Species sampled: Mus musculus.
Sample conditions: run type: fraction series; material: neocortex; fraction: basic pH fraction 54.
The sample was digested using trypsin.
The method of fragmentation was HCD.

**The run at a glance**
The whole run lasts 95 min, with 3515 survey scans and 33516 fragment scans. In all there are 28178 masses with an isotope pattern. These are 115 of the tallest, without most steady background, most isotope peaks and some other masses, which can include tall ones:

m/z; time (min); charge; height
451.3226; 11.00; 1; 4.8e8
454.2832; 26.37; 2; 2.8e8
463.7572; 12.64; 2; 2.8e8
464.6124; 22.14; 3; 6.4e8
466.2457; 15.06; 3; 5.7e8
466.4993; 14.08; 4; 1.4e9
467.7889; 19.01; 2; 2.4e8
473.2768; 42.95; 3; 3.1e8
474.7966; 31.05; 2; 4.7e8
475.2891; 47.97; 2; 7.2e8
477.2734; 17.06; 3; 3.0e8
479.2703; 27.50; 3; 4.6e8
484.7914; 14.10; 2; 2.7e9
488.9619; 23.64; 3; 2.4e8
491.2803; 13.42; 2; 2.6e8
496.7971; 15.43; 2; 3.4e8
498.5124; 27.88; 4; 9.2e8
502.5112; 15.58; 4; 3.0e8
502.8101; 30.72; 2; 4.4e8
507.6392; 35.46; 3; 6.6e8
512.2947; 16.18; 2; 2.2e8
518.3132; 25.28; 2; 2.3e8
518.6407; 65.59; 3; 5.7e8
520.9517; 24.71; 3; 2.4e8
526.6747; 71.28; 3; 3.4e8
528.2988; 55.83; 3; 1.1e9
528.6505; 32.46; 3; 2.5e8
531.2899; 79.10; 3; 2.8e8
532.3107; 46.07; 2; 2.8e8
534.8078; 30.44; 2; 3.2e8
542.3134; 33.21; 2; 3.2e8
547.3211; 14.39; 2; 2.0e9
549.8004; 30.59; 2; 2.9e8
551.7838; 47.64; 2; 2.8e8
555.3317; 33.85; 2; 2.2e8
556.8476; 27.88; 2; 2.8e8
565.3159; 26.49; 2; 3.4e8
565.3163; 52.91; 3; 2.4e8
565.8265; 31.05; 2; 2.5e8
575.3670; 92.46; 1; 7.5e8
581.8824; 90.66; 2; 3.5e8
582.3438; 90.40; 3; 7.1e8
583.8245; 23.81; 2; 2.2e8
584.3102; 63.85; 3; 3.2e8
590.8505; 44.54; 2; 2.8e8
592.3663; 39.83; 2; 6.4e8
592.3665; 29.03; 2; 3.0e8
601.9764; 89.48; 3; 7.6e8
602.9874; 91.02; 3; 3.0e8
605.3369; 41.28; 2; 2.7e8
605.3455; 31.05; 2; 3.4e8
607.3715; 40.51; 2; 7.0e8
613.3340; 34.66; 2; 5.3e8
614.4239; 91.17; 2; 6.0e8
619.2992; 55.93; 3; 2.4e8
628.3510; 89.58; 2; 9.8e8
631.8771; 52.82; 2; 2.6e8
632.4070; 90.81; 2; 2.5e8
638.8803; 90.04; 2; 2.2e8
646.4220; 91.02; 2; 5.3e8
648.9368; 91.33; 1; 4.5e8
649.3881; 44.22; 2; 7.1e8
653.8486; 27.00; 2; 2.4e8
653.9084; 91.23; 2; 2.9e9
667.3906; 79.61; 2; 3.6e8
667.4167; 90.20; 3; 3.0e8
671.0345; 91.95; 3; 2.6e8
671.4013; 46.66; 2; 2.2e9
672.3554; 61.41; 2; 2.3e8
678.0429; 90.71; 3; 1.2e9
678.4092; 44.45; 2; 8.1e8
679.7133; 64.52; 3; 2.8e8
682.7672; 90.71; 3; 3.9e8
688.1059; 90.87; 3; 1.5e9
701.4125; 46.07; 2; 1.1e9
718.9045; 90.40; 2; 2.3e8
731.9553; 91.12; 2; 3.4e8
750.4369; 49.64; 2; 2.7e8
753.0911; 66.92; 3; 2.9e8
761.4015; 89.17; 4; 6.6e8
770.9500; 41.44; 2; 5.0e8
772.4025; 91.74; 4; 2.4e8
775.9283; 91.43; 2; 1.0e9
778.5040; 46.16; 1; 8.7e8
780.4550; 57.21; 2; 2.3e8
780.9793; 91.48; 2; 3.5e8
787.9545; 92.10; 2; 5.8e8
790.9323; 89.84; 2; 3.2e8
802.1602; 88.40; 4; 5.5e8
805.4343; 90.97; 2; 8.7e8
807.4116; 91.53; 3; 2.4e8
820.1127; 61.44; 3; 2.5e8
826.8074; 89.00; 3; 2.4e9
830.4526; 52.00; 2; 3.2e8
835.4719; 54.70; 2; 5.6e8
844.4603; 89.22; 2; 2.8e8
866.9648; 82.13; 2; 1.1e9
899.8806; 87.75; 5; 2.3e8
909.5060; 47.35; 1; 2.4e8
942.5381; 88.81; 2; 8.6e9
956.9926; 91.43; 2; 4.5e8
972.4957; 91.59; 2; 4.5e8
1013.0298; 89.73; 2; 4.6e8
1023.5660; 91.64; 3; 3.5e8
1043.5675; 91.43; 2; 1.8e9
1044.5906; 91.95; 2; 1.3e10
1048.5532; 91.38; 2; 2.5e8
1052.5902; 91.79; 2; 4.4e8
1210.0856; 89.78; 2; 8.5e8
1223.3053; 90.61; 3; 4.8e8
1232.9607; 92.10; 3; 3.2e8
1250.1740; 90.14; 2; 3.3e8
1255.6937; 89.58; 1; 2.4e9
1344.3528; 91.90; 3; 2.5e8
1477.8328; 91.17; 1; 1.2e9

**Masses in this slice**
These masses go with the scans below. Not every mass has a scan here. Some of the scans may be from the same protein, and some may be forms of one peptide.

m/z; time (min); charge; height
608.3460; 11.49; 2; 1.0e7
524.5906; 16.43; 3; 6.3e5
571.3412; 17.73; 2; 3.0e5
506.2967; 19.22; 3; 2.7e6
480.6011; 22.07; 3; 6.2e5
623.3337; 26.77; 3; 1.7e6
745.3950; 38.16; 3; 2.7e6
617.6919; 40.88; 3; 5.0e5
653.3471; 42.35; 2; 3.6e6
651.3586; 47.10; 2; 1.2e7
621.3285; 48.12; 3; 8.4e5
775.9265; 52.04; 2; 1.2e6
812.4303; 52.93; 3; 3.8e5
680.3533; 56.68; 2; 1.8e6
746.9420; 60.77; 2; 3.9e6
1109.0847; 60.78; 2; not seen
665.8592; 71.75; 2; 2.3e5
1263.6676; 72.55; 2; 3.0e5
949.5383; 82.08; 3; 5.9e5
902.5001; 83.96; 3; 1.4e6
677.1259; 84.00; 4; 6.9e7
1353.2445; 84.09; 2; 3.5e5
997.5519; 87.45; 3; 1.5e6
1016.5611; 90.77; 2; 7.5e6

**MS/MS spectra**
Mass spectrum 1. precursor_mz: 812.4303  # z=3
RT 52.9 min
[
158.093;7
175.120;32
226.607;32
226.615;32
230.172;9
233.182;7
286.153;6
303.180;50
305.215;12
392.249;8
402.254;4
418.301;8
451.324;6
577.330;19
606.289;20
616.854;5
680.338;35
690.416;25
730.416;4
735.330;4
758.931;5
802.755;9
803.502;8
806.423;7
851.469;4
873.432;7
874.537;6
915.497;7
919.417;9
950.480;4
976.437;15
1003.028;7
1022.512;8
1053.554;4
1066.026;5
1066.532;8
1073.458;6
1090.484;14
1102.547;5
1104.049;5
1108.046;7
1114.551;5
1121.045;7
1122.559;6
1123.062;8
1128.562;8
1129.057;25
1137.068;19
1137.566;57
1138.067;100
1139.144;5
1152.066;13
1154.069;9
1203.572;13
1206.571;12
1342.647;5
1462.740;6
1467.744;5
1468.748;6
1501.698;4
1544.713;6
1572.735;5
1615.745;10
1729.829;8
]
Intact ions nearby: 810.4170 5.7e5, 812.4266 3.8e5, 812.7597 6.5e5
Candidates, best first:
* [+304.2071]-SGQILASDRLNGPSESSEQR, probability 90%
Annotated peaks: 158.09 y1-NH3 | 175.12 y1 | 286.15 y2-NH3 | 303.18 y2 | 305.22 cleaved tag | 392.25 b1 | 577.33 b3 | 606.29 y5 | 616.85 b9++ | 680.34 y12++ | 690.42 b4 | 730.42 b11++ | 735.33 y6 | 758.93 b12++ | 803.50 b5 | 806.42 precursor-H2O+++ | 873.43 y16++ | 874.54 b6 | 915.50 b15++ | 919.42 y8 | 976.44 y9 | 1022.51 y19++ | 1073.46 y10-NH3 | 1090.48 y10 | 1122.56 b19-NH3++ | 1123.06 b19-NH3++ 13C | 1203.57 y11 | 1342.65 y12-NH3 | 1544.71 y14-NH3 | 1615.75 y15-NH3

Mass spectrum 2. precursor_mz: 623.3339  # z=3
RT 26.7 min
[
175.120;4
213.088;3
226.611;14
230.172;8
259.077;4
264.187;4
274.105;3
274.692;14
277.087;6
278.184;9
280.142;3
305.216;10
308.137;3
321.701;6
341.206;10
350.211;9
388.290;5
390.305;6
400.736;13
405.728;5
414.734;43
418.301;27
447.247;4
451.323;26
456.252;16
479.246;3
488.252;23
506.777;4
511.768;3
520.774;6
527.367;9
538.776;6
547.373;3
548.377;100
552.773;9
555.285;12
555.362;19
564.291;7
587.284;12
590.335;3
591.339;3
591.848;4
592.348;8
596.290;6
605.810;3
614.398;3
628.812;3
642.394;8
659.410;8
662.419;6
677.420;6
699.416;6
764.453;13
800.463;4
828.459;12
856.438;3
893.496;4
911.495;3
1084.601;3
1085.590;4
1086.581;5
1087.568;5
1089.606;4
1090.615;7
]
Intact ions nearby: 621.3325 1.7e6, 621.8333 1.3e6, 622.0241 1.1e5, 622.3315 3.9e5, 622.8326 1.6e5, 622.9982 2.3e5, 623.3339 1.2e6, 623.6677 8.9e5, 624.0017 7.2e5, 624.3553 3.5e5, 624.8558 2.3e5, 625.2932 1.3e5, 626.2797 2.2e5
Candidates, best first:
* [+304.2071]-LHSGEM[+15.9949]ESEPK[+304.2071], probability 99%
Annotated peaks: 259.08 internal EM[+15.9949]-H2O | 274.11 internal SGE | 274.69 y2++ | 277.09 internal EM[+15.9949] | 278.18 b2++ | 305.22 cleaved tag | 321.70 b3++ | 341.21 b4-H2O++ | 350.21 b4++ | 390.31 a1 | 405.73 b5-H2O++ | 414.73 b5++ | 418.30 b1 | 451.32 y1 | 479.25 b6-H2O++ | 488.25 b6++ | 511.77 y6-H2O++ | 520.77 y6++ | 527.37 a2 | 548.38 y2 | 552.77 b7++ | 555.36 b2 | 587.28 b8-H2O++ | 596.29 b8++ | 614.40 a3 | 642.39 b3 | 659.41 y3-H2O | 677.42 y3 | 699.42 b4 | 764.45 y4 | 800.46 a5 | 828.46 b5 | 893.50 y5 | 911.50 b6-CH4SO

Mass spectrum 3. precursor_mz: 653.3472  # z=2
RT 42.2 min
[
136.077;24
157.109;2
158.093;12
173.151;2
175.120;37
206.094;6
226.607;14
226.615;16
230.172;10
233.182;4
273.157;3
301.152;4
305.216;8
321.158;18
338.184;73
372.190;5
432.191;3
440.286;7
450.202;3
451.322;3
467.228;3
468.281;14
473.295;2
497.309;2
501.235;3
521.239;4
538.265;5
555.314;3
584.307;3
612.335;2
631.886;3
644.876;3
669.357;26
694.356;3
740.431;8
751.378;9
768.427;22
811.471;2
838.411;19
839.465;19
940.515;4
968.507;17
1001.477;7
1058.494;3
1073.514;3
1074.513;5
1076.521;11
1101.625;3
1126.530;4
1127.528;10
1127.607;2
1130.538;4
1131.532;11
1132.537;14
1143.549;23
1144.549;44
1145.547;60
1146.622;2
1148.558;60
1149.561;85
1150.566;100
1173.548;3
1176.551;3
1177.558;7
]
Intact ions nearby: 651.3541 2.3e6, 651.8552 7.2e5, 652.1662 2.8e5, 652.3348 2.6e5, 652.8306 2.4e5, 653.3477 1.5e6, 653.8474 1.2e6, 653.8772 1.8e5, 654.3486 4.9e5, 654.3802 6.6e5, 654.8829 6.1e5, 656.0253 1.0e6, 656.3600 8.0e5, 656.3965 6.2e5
Candidates, best first:
* [+304.2071]-YSGGVAEYR, probability 99%
Annotated peaks: 136.08 immonium Y | 157.11 y1-H2O | 158.09 y1-NH3 | 175.12 y1 | 301.15 internal SGGV | 305.22 cleaved tag | 321.16 y2-NH3 | 338.18 y2 | 440.29 a1 | 450.20 y3-NH3 | 467.23 y3 | 468.28 b1 | 521.24 y4-NH3 | 538.27 y4 | 555.31 b2 | 612.34 b3 | 669.36 b4 | 694.36 y6 | 740.43 a5 | 751.38 y7 | 768.43 b5 | 811.47 a6 | 838.41 y8 | 839.47 b6 | 940.52 a7 | 968.51 b7

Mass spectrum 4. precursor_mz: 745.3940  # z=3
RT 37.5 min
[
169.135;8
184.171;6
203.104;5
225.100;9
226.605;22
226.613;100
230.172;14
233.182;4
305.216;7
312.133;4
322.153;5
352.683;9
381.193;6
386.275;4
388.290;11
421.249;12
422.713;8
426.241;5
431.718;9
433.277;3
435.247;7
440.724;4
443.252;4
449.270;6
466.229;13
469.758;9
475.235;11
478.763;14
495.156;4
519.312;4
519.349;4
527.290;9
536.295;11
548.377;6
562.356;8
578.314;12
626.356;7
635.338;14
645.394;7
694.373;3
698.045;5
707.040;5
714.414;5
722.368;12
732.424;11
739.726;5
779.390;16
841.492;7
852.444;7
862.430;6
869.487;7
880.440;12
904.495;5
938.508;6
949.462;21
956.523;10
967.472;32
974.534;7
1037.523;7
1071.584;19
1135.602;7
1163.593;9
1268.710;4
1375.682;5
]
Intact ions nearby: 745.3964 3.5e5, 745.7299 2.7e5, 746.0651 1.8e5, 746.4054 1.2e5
Candidates, best first:
* [+304.2071]-GSEGSGTSPVPDK[+304.2071]SHSP, probability 99%
Annotated peaks: 203.10 y2 | 305.22 cleaved tag | 312.13 internal SHS | 322.15 y3-H2O | 421.25 y5-H2O++ | 449.27 b2 | 478.76 y6-H2O++ | 527.29 y7-H2O++ | 536.30 y7++ | 578.31 b3 | 635.34 b4 | 645.39 internal PDK[+304.2071] | 694.37 a5 | 722.37 b5 | 732.42 internal PDK[+304.2071]S | 739.73 precursor-NH3+++ | 779.39 b6 | 841.49 y5-H2O | 852.44 a7 | 862.43 b7-H2O | 869.49 internal PDK[+304.2071]SH | 880.44 b7 | 904.50 b13++ | 949.46 b8-H2O | 956.52 y6-H2O | 967.47 b8 | 974.53 y6 | 1071.58 y7 | 1135.60 a10 | 1163.59 b10 | 1375.68 b12

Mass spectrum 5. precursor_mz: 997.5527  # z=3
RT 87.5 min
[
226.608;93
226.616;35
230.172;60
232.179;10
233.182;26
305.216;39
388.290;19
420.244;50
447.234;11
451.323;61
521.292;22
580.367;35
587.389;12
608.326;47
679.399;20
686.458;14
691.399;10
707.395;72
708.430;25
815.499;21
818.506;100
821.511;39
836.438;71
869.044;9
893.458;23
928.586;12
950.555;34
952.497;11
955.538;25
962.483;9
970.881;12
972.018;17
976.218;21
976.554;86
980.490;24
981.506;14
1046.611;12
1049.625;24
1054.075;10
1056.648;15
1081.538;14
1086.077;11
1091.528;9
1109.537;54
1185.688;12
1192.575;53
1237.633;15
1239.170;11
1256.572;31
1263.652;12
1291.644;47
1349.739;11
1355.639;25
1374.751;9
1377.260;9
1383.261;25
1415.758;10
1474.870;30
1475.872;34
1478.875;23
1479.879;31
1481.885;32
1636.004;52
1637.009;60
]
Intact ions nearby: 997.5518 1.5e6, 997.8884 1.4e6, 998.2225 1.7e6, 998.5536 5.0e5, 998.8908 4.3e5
Candidates, best first:
* [+304.2071]-DTSVEGSEM[+15.9949]VPGK[+304.2071]VELQEK[+304.2071], probability 99%
Annotated peaks: 305.22 cleaved tag | 420.24 b1 | 451.32 y1 | 521.29 b2 | 580.37 y2 | 587.39 internal PGK[+304.2071] | 608.33 b3 | 679.40 a4 | 686.46 internal VPGK[+304.2071] | 691.40 y3-NH3 | 707.40 b4 | 708.43 y3 | 815.50 internal PGK[+304.2071]VE | 818.51 y9++ | 821.51 y4 | 836.44 b5 | 893.46 b6 | 928.59 internal PGK[+304.2071]VEL | 950.56 y5 | 952.50 a7 | 962.48 b7-H2O | 976.22 precursor-CH4SO+++ | 980.49 b7 | 1049.63 y6 | 1081.54 a8 | 1091.53 b8-H2O | 1109.54 b8 | 1192.58 b9-CH4SO | 1256.57 b9 | 1291.64 b10-CH4SO | 1355.64 b10 | 1636.00 y9 | 1637.01 y9 13C

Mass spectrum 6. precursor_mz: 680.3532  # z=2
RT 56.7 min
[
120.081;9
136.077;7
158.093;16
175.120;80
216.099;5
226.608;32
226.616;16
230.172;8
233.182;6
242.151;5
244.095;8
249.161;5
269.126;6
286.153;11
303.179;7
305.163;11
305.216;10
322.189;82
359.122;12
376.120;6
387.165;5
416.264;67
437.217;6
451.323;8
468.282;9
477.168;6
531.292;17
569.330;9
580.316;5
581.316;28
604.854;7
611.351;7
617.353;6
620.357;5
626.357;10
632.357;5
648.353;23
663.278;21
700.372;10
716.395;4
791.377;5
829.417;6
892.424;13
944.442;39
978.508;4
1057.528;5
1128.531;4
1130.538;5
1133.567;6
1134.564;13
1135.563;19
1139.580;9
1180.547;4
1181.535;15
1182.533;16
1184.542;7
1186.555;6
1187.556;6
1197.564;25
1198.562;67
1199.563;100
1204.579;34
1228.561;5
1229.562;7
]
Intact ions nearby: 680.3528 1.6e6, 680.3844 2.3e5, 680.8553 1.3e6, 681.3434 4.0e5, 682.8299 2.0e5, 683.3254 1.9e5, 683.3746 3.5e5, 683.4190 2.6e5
Candidates, best first:
* [+304.2071]-YTMEDIQR, probability 99%
Annotated peaks: 136.08 immonium Y | 158.09 y1-NH3 | 175.12 y1 | 286.15 y2-NH3 | 303.18 y2 | 305.22 cleaved tag | 376.12 internal MED | 416.26 y3 | 468.28 b1 | 477.17 internal TMED | 531.29 y4 | 569.33 b2 | 700.37 b3 | 791.38 y6 | 829.42 b4 | 892.42 y7 | 944.44 b5 | 1057.53 b6

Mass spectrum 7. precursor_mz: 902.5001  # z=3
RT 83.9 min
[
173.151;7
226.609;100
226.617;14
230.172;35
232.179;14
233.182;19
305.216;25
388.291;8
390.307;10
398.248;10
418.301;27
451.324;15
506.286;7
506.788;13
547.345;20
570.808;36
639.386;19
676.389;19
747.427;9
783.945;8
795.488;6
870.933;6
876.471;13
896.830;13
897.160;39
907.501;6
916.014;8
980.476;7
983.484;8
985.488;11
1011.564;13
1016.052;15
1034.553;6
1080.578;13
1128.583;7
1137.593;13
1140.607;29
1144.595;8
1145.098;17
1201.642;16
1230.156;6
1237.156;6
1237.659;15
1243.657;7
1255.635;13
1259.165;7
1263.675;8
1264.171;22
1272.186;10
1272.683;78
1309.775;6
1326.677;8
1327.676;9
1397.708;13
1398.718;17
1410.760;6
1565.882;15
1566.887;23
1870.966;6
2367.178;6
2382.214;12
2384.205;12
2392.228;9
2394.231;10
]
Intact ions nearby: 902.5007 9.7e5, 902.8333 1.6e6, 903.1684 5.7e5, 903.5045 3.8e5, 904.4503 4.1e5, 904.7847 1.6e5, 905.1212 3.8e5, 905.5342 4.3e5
Candidates, best first:
* [+304.2071]-LEEAEK[+304.2071]AADESERGMK[+304.2071], probability 99%
Annotated peaks: 305.22 cleaved tag | 390.31 a1 | 398.25 y4++ | 418.30 b1 | 451.32 y1 | 506.29 y6++ | 547.35 b2 | 570.81 y7++ | 639.39 y3 | 676.39 b3 | 747.43 b4 | 795.49 y4 | 876.47 b5 | 896.83 precursor-NH3+++ | 897.16 precursor-NH3+++ 13C | 907.50 y5-NH3 | 1011.56 y6 | 1140.61 y7 | 1144.60 y15++ | 1145.10 y15++ 13C | 1255.64 y8 | 1326.68 y9 | 1327.68 y9 13C | 1397.71 y10 | 1398.72 y10 13C | 1565.88 b9 | 1566.89 b9 13C

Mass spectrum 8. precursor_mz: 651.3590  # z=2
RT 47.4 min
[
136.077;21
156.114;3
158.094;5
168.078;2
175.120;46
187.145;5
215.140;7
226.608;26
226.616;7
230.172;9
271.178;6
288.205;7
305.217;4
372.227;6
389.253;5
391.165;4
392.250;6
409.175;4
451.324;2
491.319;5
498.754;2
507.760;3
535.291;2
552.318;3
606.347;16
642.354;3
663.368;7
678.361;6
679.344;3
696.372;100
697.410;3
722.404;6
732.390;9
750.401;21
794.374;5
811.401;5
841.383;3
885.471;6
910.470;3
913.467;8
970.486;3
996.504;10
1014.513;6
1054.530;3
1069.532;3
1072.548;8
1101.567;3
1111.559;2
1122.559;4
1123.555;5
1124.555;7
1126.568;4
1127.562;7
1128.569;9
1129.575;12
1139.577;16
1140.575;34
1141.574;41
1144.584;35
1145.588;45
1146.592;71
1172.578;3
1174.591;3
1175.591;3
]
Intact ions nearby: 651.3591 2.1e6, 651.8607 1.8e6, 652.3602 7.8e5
Candidates, best first:
* [+304.2071]-SVDGSYTIR, probability 99%
Annotated peaks: 136.08 immonium Y | 158.09 y1-NH3 | 175.12 y1 | 187.15 internal TI-CO | 215.14 internal TI | 271.18 y2-NH3 | 288.21 y2 | 305.22 cleaved tag | 372.23 y3-NH3 | 389.25 y3 | 392.25 b1 | 409.18 internal GSYT | 491.32 b2 | 535.29 y4-NH3 | 552.32 y4 | 606.35 b3 | 642.35 precursor-H2O++ | 663.37 b4 | 678.36 y6-H2O | 679.34 y6-NH3 | 696.37 y6 | 722.40 a5 | 732.39 b5-H2O | 750.40 b5 | 794.37 y7-NH3 | 811.40 y7 | 885.47 a6 | 910.47 y8 | 913.47 b6 | 996.50 b7-H2O | 1014.51 b7

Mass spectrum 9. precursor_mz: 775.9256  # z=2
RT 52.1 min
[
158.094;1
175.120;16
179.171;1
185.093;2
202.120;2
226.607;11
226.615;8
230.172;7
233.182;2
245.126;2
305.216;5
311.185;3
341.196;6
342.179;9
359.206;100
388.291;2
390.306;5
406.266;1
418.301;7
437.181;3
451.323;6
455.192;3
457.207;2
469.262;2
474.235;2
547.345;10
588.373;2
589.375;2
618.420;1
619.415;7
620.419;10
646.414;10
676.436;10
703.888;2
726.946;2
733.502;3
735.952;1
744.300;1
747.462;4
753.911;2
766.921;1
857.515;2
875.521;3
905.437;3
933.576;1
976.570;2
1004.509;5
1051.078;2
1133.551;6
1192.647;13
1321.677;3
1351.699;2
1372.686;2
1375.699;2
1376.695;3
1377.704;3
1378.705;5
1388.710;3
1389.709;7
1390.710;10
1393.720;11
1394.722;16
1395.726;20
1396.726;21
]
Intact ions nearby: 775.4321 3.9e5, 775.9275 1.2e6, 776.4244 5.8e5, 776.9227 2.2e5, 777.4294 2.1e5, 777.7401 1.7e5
Candidates, best first:
* [+304.2071]-LEVTQTTDPSR, probability 99%
Annotated peaks: 158.09 y1-NH3 | 175.12 y1 | 185.09 internal PS | 245.13 y2-NH3 | 305.22 cleaved tag | 341.20 y3-H2O | 342.18 y3-NH3 | 359.21 y3 | 390.31 a1 | 418.30 b1 | 457.21 y4-NH3 | 474.24 y4 | 547.35 b2 | 618.42 a3 | 646.41 b3 | 747.46 b4 | 766.92 precursor-H2O++ | 857.52 b5-H2O | 875.52 b5 | 905.44 y8 | 976.57 b6 | 1004.51 y9 | 1133.55 y10 | 1192.65 b8

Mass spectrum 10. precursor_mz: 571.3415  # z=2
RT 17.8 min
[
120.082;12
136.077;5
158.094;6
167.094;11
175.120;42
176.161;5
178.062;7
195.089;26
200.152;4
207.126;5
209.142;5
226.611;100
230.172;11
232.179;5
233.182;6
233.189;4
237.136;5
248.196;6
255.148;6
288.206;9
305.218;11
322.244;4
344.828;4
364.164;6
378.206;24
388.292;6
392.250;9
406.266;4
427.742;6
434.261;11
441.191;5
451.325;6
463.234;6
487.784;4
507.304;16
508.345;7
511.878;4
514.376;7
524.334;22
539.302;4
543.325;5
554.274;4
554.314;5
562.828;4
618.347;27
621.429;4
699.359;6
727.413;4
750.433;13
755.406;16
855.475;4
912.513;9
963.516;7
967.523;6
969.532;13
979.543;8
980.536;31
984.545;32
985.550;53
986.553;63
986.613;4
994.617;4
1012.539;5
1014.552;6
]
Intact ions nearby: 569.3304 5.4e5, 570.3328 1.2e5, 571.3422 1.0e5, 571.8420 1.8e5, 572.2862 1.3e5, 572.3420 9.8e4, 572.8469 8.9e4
Candidates, best first:
* [+304.2071]-SPEHVLR, probability 95%
Annotated peaks: 158.09 y1-NH3 | 175.12 y1 | 288.21 y2 | 305.22 cleaved tag | 364.16 internal PEH | 378.21 b4++ | 392.25 b1 | 427.74 b5++ | 463.23 internal PEHV | 507.30 y4-NH3 | 524.33 y4 | 562.83 precursor-NH3++ | 618.35 b3 | 727.41 a4 | 750.43 y6 | 755.41 b4

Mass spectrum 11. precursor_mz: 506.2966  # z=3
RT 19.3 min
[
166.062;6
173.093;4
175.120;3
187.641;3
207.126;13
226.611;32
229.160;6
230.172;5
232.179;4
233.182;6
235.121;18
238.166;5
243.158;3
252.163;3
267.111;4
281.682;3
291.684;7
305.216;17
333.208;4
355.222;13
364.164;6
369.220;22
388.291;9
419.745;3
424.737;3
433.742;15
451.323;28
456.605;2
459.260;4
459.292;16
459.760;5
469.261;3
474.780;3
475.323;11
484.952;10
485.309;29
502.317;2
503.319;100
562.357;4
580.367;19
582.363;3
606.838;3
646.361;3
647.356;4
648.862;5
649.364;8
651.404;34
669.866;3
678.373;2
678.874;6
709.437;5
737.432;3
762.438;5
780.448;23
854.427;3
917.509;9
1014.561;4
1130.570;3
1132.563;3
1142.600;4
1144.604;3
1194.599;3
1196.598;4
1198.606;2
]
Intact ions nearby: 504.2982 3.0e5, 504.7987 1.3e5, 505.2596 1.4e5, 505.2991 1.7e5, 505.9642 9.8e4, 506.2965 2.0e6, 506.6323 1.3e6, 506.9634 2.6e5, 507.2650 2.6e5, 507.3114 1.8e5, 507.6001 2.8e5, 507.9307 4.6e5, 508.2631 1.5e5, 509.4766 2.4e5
Candidates, best first:
* [+304.2071]-PTPHEAEK[+304.2071], probability 99%
Annotated peaks: 207.13 internal PH-CO | 235.12 internal PH | 267.11 internal HE | 281.68 y2-H2O++ | 305.22 cleaved tag | 364.16 internal PHE | 369.22 b4++ | 424.74 b5-H2O++ | 433.74 b5++ | 451.32 y1 | 459.26 y5++ | 469.26 b6++ | 475.32 a2 | 485.31 b2-H2O | 503.32 b2 | 562.36 y2-H2O | 580.37 y2 | 582.36 b3-H2O | 651.40 y3 | 709.44 a4 | 737.43 b4 | 762.44 y4-H2O | 780.45 y4 | 917.51 y5 | 1014.56 y6

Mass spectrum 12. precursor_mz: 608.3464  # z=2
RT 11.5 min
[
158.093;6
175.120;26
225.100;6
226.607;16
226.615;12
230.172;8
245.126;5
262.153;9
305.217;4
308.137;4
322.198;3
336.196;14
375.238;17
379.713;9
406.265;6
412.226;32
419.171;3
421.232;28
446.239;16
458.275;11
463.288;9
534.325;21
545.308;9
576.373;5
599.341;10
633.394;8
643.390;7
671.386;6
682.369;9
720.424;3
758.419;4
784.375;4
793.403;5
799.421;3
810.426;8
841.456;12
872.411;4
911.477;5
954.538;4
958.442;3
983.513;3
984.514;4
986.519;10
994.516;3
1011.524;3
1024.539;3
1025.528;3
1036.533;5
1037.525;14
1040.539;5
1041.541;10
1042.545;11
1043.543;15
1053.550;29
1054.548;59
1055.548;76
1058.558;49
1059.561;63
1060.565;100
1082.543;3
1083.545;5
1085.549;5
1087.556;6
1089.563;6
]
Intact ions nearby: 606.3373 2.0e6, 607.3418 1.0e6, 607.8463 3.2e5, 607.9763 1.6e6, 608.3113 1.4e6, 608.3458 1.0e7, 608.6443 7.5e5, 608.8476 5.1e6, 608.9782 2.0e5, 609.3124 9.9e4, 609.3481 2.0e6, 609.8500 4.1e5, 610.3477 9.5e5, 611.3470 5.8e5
Candidates, best first:
* [+304.2071]-TQHIQER, probability 20%
* [+304.2071]-TQHLQER, probability 5%
Annotated peaks (first sequence): 158.09 y1-NH3 | 175.12 y1 | 305.22 cleaved tag | 406.27 b1 | 534.33 b2 | 545.31 y4 | 599.34 precursor-H2O++ | 643.39 a3 | 671.39 b3 | 682.37 y5 | 793.40 y6-NH3 | 810.43 y6 | 1024.54 b6-NH3
Probably mixed in: [+304.2071]-GTLGSSGSSGGSHPSSR/3 at m/z 607.98, with 262.15 y2 | 446.24 y4 | 463.29 b2 | 576.37 b3 | 633.39 b4 | 720.42 b5 | 784.38 y8 | 958.44 y10

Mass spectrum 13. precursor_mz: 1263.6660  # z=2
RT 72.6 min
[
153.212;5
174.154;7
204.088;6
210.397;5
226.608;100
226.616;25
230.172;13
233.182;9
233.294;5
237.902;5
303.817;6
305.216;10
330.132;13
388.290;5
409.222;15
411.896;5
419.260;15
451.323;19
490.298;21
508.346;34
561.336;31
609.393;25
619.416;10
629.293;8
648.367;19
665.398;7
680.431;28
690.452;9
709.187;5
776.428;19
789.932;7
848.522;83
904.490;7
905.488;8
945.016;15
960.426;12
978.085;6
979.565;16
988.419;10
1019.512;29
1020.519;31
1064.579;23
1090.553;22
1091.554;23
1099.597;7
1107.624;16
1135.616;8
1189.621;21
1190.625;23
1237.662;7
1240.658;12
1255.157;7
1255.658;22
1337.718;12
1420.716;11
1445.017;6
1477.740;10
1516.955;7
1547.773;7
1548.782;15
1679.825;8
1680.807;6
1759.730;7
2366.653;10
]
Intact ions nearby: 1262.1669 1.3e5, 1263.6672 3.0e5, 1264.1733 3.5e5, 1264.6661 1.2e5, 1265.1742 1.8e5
Candidates, best first:
* [+304.2071]-NAASQQDAVTEGAMPAATGK[+304.2071], probability 99%
Annotated peaks: 305.22 cleaved tag | 419.26 b1 | 451.32 y1 | 490.30 b2 | 508.35 y2 | 561.34 b3 | 609.39 y3 | 648.37 b4 | 680.43 y4 | 776.43 b5 | 848.52 y6 | 904.49 b6 | 905.49 b6 13C | 979.57 y7 | 1019.51 b7 | 1020.52 b7 13C | 1090.55 b8 | 1091.55 b8 13C | 1107.62 y9 | 1189.62 b9 | 1190.63 b9 13C | 1255.16 precursor-NH3++ | 1337.72 y11 | 1547.77 b13

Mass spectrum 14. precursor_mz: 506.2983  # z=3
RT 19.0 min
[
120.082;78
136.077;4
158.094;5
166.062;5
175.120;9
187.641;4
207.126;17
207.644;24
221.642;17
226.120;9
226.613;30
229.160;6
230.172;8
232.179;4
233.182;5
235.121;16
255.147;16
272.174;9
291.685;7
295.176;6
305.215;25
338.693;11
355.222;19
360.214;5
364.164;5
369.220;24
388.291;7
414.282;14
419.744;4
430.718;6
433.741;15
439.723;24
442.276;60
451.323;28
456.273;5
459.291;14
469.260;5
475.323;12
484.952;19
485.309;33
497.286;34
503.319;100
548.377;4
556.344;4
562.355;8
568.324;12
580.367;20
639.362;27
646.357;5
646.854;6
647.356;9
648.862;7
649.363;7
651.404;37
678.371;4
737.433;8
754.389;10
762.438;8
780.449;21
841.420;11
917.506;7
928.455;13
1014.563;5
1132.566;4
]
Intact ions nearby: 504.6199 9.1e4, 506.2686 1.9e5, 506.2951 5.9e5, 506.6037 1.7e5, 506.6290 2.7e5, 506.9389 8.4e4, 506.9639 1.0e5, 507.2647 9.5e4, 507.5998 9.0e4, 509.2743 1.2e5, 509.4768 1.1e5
The same precursor as scan 11 and at about the same time. The peaks in common include that scan's b5++, b6++, y1, y2, y3, y4, y5 and y6.
Candidates, best first:
* [+304.2071]-PTPHEAEK[+304.2071], probability 99%
Annotated peaks: 305.22 cleaved tag | 360.21 b4-H2O++ | 364.16 internal PHE | 369.22 b4++ | 433.74 b5++ | 451.32 y1 | 469.26 b6++ | 475.32 a2 | 485.31 b2-H2O | 503.32 b2 | 562.36 y2-H2O | 580.37 y2 | 651.40 y3 | 737.43 b4 | 762.44 y4-H2O | 780.45 y4 | 917.51 y5 | 1014.56 y6
Probably mixed in: [+304.2071]-HFSSDAAPQPR/3 at m/z 506.27, with 175.12 y1 | 272.17 y2 | 497.29 y4 | 568.32 y5 | 639.36 y6 | 754.39 y7 | 841.42 y8 | 928.46 y9

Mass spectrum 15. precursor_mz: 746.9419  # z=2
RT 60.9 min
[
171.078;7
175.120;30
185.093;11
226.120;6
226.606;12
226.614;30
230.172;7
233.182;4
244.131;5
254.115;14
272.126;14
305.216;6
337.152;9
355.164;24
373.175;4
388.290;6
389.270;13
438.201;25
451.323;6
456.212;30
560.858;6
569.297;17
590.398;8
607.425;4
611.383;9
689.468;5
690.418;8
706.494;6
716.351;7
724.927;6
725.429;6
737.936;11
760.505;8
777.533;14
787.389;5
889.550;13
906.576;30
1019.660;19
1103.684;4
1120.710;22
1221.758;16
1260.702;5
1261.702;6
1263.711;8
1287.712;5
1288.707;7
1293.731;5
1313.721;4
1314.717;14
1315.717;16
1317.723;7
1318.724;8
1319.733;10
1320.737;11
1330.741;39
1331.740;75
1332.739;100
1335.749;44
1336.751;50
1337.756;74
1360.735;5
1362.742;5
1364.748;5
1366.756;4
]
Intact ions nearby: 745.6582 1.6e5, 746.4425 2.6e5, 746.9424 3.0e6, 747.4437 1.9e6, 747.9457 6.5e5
Candidates, best first:
* [+42.0106]-AGTTTIEAVK[+304.2071]R, probability 99%
Annotated peaks: 171.08 b2 | 175.12 y1 | 244.13 a3 | 254.12 b3-H2O | 272.13 b3 | 305.22 cleaved tag | 355.16 b4-H2O | 373.18 b4 | 456.21 b5-H2O | 560.86 y7++ | 569.30 b6-H2O | 590.40 y2-NH3 | 607.43 y2 | 611.38 y8++ | 689.47 y3-NH3 | 690.42 y10++ | 706.49 y3 | 716.35 b7 | 737.94 precursor-H2O++ | 760.51 y4-NH3 | 777.53 y4 | 787.39 b8 | 889.55 y5-NH3 | 906.58 y5 | 1019.66 y6 | 1103.68 y7-NH3 | 1120.71 y7 | 1221.76 y8

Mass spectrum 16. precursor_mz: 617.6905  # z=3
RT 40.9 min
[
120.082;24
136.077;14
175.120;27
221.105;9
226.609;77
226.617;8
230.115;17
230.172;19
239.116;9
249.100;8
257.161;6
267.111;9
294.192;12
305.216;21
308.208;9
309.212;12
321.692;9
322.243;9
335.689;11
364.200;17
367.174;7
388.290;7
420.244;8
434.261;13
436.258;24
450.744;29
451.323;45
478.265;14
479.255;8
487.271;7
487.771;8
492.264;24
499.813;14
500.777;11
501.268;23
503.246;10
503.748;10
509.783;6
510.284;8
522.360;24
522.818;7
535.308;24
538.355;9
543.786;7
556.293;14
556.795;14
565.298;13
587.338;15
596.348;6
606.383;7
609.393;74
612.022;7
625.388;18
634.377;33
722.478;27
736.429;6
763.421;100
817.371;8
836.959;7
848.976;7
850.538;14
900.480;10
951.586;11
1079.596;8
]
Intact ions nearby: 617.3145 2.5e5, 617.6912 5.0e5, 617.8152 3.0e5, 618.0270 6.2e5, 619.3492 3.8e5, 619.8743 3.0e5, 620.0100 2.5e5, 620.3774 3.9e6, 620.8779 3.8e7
Candidates, best first:
* [+304.2071]-ETVEHTQISAK[+304.2071], probability 99%
Annotated peaks: 221.11 internal HT-H2O | 230.12 internal TQ | 239.12 internal HT | 249.10 internal EH-H2O | 267.11 internal EH | 305.22 cleaved tag | 367.17 internal HTQ | 434.26 b1 | 450.74 b5++ | 451.32 y1 | 492.26 b6-H2O++ | 501.27 b6++ | 522.36 y2 | 535.31 b2 | 556.29 b7-H2O++ | 556.80 b7-H2O++ 13C | 565.30 b7++ | 606.38 a3 | 609.39 y3 | 612.02 precursor-NH3+++ | 634.38 b3 | 722.48 y4 | 763.42 b4 | 850.54 y5 | 900.48 b5 | 951.59 y6

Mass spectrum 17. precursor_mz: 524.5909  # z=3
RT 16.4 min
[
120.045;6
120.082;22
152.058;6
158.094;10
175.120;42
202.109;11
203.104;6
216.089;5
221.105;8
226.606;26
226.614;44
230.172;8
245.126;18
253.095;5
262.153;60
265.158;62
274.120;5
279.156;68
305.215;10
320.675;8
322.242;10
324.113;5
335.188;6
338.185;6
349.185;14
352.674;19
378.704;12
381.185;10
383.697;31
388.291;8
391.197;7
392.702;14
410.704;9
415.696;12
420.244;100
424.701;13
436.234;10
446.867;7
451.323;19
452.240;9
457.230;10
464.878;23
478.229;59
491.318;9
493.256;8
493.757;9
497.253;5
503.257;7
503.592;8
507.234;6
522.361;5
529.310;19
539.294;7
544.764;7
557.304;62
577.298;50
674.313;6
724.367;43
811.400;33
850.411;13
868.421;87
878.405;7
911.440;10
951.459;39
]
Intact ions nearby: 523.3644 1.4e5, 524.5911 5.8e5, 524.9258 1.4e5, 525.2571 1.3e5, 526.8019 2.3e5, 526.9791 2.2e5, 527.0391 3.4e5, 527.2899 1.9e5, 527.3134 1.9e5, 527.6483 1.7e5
Candidates, best first:
* [+304.2071]-DHM[+15.9949]GSFVSESR, probability 99%
Annotated peaks: 120.08 immonium F | 158.09 y1-NH3 | 175.12 y1 | 245.13 y2-NH3 | 262.15 y2 | 279.16 b2++ | 305.22 cleaved tag | 352.67 b3++ | 381.19 b4++ | 391.20 y3 | 415.70 b5-H2O++ | 420.24 b1 | 424.70 b5++ | 478.23 y4 | 503.26 precursor-CH4SO+++ | 503.59 precursor-CH4SO+++ 13C | 529.31 a2 | 539.29 b2-H2O | 557.30 b2 | 577.30 y5 | 724.37 y6 | 811.40 y7 | 850.41 y8-H2O | 868.42 y8 | 951.46 y9-CH4SO

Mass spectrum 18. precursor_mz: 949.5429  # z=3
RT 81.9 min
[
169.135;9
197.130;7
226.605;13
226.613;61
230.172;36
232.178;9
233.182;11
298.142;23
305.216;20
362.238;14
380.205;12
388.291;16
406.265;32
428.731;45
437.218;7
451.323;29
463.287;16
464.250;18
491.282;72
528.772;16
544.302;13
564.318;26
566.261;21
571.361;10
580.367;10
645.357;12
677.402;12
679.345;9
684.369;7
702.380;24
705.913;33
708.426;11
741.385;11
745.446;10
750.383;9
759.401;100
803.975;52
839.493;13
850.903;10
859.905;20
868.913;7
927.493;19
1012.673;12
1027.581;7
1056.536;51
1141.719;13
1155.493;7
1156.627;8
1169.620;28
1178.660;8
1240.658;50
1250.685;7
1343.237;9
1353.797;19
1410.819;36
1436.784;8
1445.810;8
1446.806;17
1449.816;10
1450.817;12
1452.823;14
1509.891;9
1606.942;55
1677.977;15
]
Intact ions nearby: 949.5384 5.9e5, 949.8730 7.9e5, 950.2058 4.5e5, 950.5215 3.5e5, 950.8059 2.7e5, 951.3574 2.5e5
Candidates, best first:
* [+304.2071]-GEPGGGPAELAPVGPDEK[+304.2071]EK[+304.2071], probability 90%
Annotated peaks: 169.14 internal PV-CO | 197.13 internal PV | 298.14 internal PAE | 305.22 cleaved tag | 362.24 b1 | 437.22 internal PGGGPA | 451.32 y1 | 463.29 a2 | 491.28 b2 | 571.36 y4++ | 580.37 y2 | 645.36 b4 | 677.40 y6++ | 684.37 b5-H2O | 702.38 b5 | 705.91 y7++ | 741.39 b6-H2O | 759.40 b6 | 803.98 y9++ | 839.49 y10++ | 927.49 b8 | 1012.67 y3 | 1056.54 b9 | 1141.72 y4 | 1169.62 b10 | 1178.66 y18++ | 1240.66 b11 | 1353.80 y6 | 1410.82 y7 | 1436.78 b13 | 1509.89 y8 | 1606.94 y9 | 1677.98 y10

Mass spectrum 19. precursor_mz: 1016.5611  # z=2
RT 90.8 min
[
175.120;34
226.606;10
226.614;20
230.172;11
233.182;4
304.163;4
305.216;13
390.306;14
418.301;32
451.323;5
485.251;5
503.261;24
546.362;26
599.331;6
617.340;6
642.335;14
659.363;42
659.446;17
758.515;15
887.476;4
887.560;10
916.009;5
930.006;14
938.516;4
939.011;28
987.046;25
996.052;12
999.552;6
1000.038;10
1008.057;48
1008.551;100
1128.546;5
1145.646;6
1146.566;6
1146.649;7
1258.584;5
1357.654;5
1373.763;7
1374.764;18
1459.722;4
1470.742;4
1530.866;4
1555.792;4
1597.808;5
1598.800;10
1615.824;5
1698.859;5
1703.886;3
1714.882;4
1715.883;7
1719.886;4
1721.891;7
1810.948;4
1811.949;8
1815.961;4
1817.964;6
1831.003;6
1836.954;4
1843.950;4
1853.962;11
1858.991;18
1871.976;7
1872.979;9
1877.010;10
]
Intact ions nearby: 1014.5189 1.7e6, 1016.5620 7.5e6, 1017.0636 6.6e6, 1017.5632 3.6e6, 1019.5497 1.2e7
Candidates, best first:
* [+304.2071]-IQLVEEELDRAQER, probability 99%
Annotated peaks: 175.12 y1 | 304.16 y2 | 305.22 cleaved tag | 390.31 a1 | 418.30 b1 | 485.25 y4-H2O | 503.26 y4 | 546.36 b2 | 642.34 y5-NH3 | 659.36 y5 | 659.45 b3 | 758.52 b4 | 887.48 y7 | 887.56 b5 | 1008.06 precursor-NH3++ | 1008.55 precursor-NH3++ 13C | 1128.55 y9-NH3 | 1145.65 b7 | 1146.65 b7 13C | 1373.76 b9

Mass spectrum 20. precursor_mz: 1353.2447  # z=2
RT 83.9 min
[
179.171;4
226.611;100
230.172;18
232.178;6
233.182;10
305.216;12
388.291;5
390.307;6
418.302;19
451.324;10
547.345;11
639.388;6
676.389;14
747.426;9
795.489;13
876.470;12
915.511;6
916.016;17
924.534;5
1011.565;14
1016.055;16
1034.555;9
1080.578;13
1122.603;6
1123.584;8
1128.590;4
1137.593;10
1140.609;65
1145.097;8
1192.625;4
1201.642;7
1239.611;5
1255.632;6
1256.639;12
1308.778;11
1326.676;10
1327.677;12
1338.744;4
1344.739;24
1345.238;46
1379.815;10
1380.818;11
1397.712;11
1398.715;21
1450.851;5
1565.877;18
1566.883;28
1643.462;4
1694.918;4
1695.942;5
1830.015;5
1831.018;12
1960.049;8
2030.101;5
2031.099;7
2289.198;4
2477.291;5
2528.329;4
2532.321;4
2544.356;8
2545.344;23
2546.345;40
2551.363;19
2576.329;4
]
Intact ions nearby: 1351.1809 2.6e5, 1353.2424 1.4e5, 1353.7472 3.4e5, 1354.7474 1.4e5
The same neutral mass as scan 7, at another charge and at about the same time. Shared peaks include scan 7's y1, y3, y4, y6, y7, y8, y9 and y10.
Candidates, best first:
* [+304.2071]-LEEAEK[+304.2071]AADESERGMK[+304.2071], probability 99%
Annotated peaks: 305.22 cleaved tag | 390.31 a1 | 418.30 b1 | 451.32 y1 | 547.35 b2 | 639.39 y3 | 676.39 b3 | 747.43 b4 | 795.49 y4 | 876.47 b5 | 915.51 y11++ | 924.53 y5 | 1011.57 y6 | 1122.60 y7-H2O | 1123.58 y7-NH3 | 1140.61 y7 | 1255.63 y8 | 1308.78 b6 | 1326.68 y9 | 1327.68 y9 13C | 1344.74 precursor-NH3++ | 1345.24 precursor-NH3++ 13C | 1379.82 b7 | 1380.82 b7 13C | 1397.71 y10 | 1450.85 b8 | 1565.88 b9 | 1566.88 b9 13C | 1694.92 b10 | 1830.02 y11 | 2030.10 y13 | 2031.10 y13 13C

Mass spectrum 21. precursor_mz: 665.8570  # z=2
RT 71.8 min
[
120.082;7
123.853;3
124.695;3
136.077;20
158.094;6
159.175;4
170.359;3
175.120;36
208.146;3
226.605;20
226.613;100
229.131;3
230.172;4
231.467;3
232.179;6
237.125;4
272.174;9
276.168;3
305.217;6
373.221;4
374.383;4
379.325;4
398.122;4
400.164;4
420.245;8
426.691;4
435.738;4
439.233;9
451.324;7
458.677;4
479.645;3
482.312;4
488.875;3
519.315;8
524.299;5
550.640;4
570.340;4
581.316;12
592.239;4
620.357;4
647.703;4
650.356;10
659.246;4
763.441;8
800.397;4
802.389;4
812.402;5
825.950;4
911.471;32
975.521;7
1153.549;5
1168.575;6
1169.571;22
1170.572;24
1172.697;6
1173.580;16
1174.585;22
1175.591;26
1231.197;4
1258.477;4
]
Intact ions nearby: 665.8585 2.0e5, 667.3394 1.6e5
Candidates, best first:
* [+304.2071]-DVMLETYR, probability 99%
Annotated peaks: 136.08 immonium Y | 158.09 y1-NH3 | 175.12 y1 | 305.22 cleaved tag | 420.25 b1 | 439.23 y3 | 519.32 b2 | 650.36 b3 | 763.44 b4 | 812.40 y6 | 911.47 y7 | 975.52 b6-H2O

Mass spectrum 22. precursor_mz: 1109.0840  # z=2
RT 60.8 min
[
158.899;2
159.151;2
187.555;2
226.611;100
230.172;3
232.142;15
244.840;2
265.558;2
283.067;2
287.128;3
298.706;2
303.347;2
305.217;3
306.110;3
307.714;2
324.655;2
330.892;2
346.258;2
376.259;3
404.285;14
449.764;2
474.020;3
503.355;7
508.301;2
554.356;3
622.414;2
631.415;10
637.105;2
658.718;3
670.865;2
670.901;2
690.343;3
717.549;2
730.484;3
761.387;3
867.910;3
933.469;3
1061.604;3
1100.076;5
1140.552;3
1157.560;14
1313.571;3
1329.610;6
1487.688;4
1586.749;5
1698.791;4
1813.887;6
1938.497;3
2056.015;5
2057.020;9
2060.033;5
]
Candidates, best first:
* [+304.2071]-VVQVSAGDSHTAALTEDGR, probability 99%
Annotated peaks: 232.14 y2 | 305.22 cleaved tag | 404.29 b1 | 503.36 b2 | 631.42 b3 | 690.34 y6 | 730.48 b4 | 761.39 y7 | 933.47 y9 | 1100.08 precursor-H2O++ | 1157.56 y11 | 1329.61 y13 | 1487.69 y15 | 1586.75 y16 | 1813.89 y18

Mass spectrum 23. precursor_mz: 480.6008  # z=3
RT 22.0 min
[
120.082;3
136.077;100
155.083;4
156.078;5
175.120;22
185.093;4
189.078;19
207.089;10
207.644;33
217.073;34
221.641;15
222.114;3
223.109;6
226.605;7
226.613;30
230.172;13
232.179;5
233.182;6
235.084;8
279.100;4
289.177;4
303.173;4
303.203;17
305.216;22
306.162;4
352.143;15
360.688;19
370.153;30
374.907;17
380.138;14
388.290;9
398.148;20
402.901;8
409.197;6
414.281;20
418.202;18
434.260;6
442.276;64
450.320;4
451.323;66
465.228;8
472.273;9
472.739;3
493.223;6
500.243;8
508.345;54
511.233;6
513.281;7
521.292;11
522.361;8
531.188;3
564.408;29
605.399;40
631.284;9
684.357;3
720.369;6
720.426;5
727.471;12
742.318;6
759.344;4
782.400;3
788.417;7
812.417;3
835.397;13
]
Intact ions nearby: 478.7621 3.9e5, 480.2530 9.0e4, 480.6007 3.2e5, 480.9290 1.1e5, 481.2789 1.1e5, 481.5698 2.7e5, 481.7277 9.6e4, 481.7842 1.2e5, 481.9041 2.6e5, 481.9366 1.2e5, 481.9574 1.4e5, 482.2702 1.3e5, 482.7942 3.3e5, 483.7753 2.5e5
Candidates, best first:
* [+304.2071]-HYDDPGK[+304.2071], probability 99%
Annotated peaks: 136.08 immonium Y | 155.08 internal PG | 221.64 b1++ | 279.10 internal YD | 303.17 b2++ | 303.20 y3++ | 305.22 cleaved tag | 360.69 b3++ | 409.20 b4-H2O++ | 414.28 a1 | 418.20 b4++ | 442.28 b1 | 451.32 y1 | 508.35 y2 | 605.40 y3 | 720.37 b3 | 720.43 y4 | 835.40 b4
Probably mixed in: [+304.2071]-ESYQMGHMR/3 at m/z 481.57, with 175.12 y1 | 306.16 y2 | 500.24 y4 | 521.29 b2 | 631.28 y5 | 684.36 b3 | 759.34 y6 | 812.42 b4

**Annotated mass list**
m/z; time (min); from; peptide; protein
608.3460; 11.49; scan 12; [+304.2071]-TQHIQER (only a guess); Zfp442, if the peptide is right
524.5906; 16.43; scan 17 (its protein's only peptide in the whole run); [+304.2071]-DHM[+15.9949]GSFVSESR; Abcb8 (rests on one peptide)
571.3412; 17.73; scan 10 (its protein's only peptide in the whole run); [+304.2071]-SPEHVLR; Surf2 (rests on one peptide)
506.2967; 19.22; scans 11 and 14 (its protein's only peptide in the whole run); [+304.2071]-PTPHEAEK[+304.2071]; Rgs19 (rests on one peptide)
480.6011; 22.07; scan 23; [+304.2071]-HYDDPGK[+304.2071]; Foxg1
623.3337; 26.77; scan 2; [+304.2071]-LHSGEM[+15.9949]ESEPK[+304.2071]; Vcam1
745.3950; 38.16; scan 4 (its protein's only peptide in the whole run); [+304.2071]-GSEGSGTSPVPDK[+304.2071]SHSP; Mrps2 (rests on one peptide)
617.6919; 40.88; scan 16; [+304.2071]-ETVEHTQISAK[+304.2071]; Magi3
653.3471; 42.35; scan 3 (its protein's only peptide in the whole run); [+304.2071]-YSGGVAEYR; Gmpr2 (rests on one peptide)
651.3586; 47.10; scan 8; [+304.2071]-SVDGSYTIR; Vcam1
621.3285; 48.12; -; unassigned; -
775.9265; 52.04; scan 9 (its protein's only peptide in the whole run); [+304.2071]-LEVTQTTDPSR; Sez6l2 (or a close relative) (rests on one peptide)
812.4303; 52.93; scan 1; [+304.2071]-SGQILASDRLNGPSESSEQR; Magi3
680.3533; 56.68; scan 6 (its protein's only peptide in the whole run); [+304.2071]-YTMEDIQR; Dapk1 (rests on one peptide)
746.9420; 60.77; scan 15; [+42.0106]-AGTTTIEAVK[+304.2071]R; Tpm3-rs7
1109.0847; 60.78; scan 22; [+304.2071]-VVQVSAGDSHTAALTEDGR; Rcc1
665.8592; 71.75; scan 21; [+304.2071]-DVMLETYR; Zfp442 (or a close relative)
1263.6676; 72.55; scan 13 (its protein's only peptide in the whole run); [+304.2071]-NAASQQDAVTEGAMPAATGK[+304.2071]; Mybbp1a (rests on one peptide)
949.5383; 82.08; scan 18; [+304.2071]-GEPGGGPAELAPVGPDEK[+304.2071]EK[+304.2071]; Foxg1
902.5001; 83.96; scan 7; [+304.2071]-LEEAEK[+304.2071]AADESERGMK[+304.2071]; Tpm3-rs7 (or a close relative)
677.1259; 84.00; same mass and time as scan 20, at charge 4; [+304.2071]-LEEAEK[+304.2071]AADESERGMK[+304.2071]; Tpm3-rs7 (or a close relative)
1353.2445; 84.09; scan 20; [+304.2071]-LEEAEK[+304.2071]AADESERGMK[+304.2071]; Tpm3-rs7 (or a close relative)
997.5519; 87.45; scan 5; [+304.2071]-DTSVEGSEM[+15.9949]VPGK[+304.2071]VELQEK[+304.2071]; Rcc1
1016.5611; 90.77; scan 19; [+304.2071]-IQLVEEELDRAQER; Tpm3-rs7 (or a close relative)

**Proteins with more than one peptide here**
- Scans 1 and 16: 2 peptides of Membrane-associated guanylate kinase, WW and PDZ domain-containing protein 3 (Magi3, Q9EQJ9). These scans cover residues 547-566 and 1394-1404 of its 1476 residues.
- Scans 2 and 8: 2 peptides of Vascular cell adhesion protein 1 (Vcam1, P29533). These scans cover residues 487-497 and 648-656 of its 739 residues.
- Scans 5 and 22: 2 peptides of Regulator of chromosome condensation (Rcc1, Q8VE37). These scans cover residues 102-139 of its 421 residues.
- Scans 7, 15, 19 and 20: 3 peptides of Tropomyosin 3, related sequence 7 (Tpm3-rs7, D3Z2H9). These scans cover residues 2-12, 56-69 and 77-92 of its 248 residues. 2 of the peptides could also come from a close relative.
- Scans 18 and 23: 2 peptides of Forkhead box protein G1 (Foxg1, Q60987). These scans cover residues 120-139 and 237-243 of its 481 residues.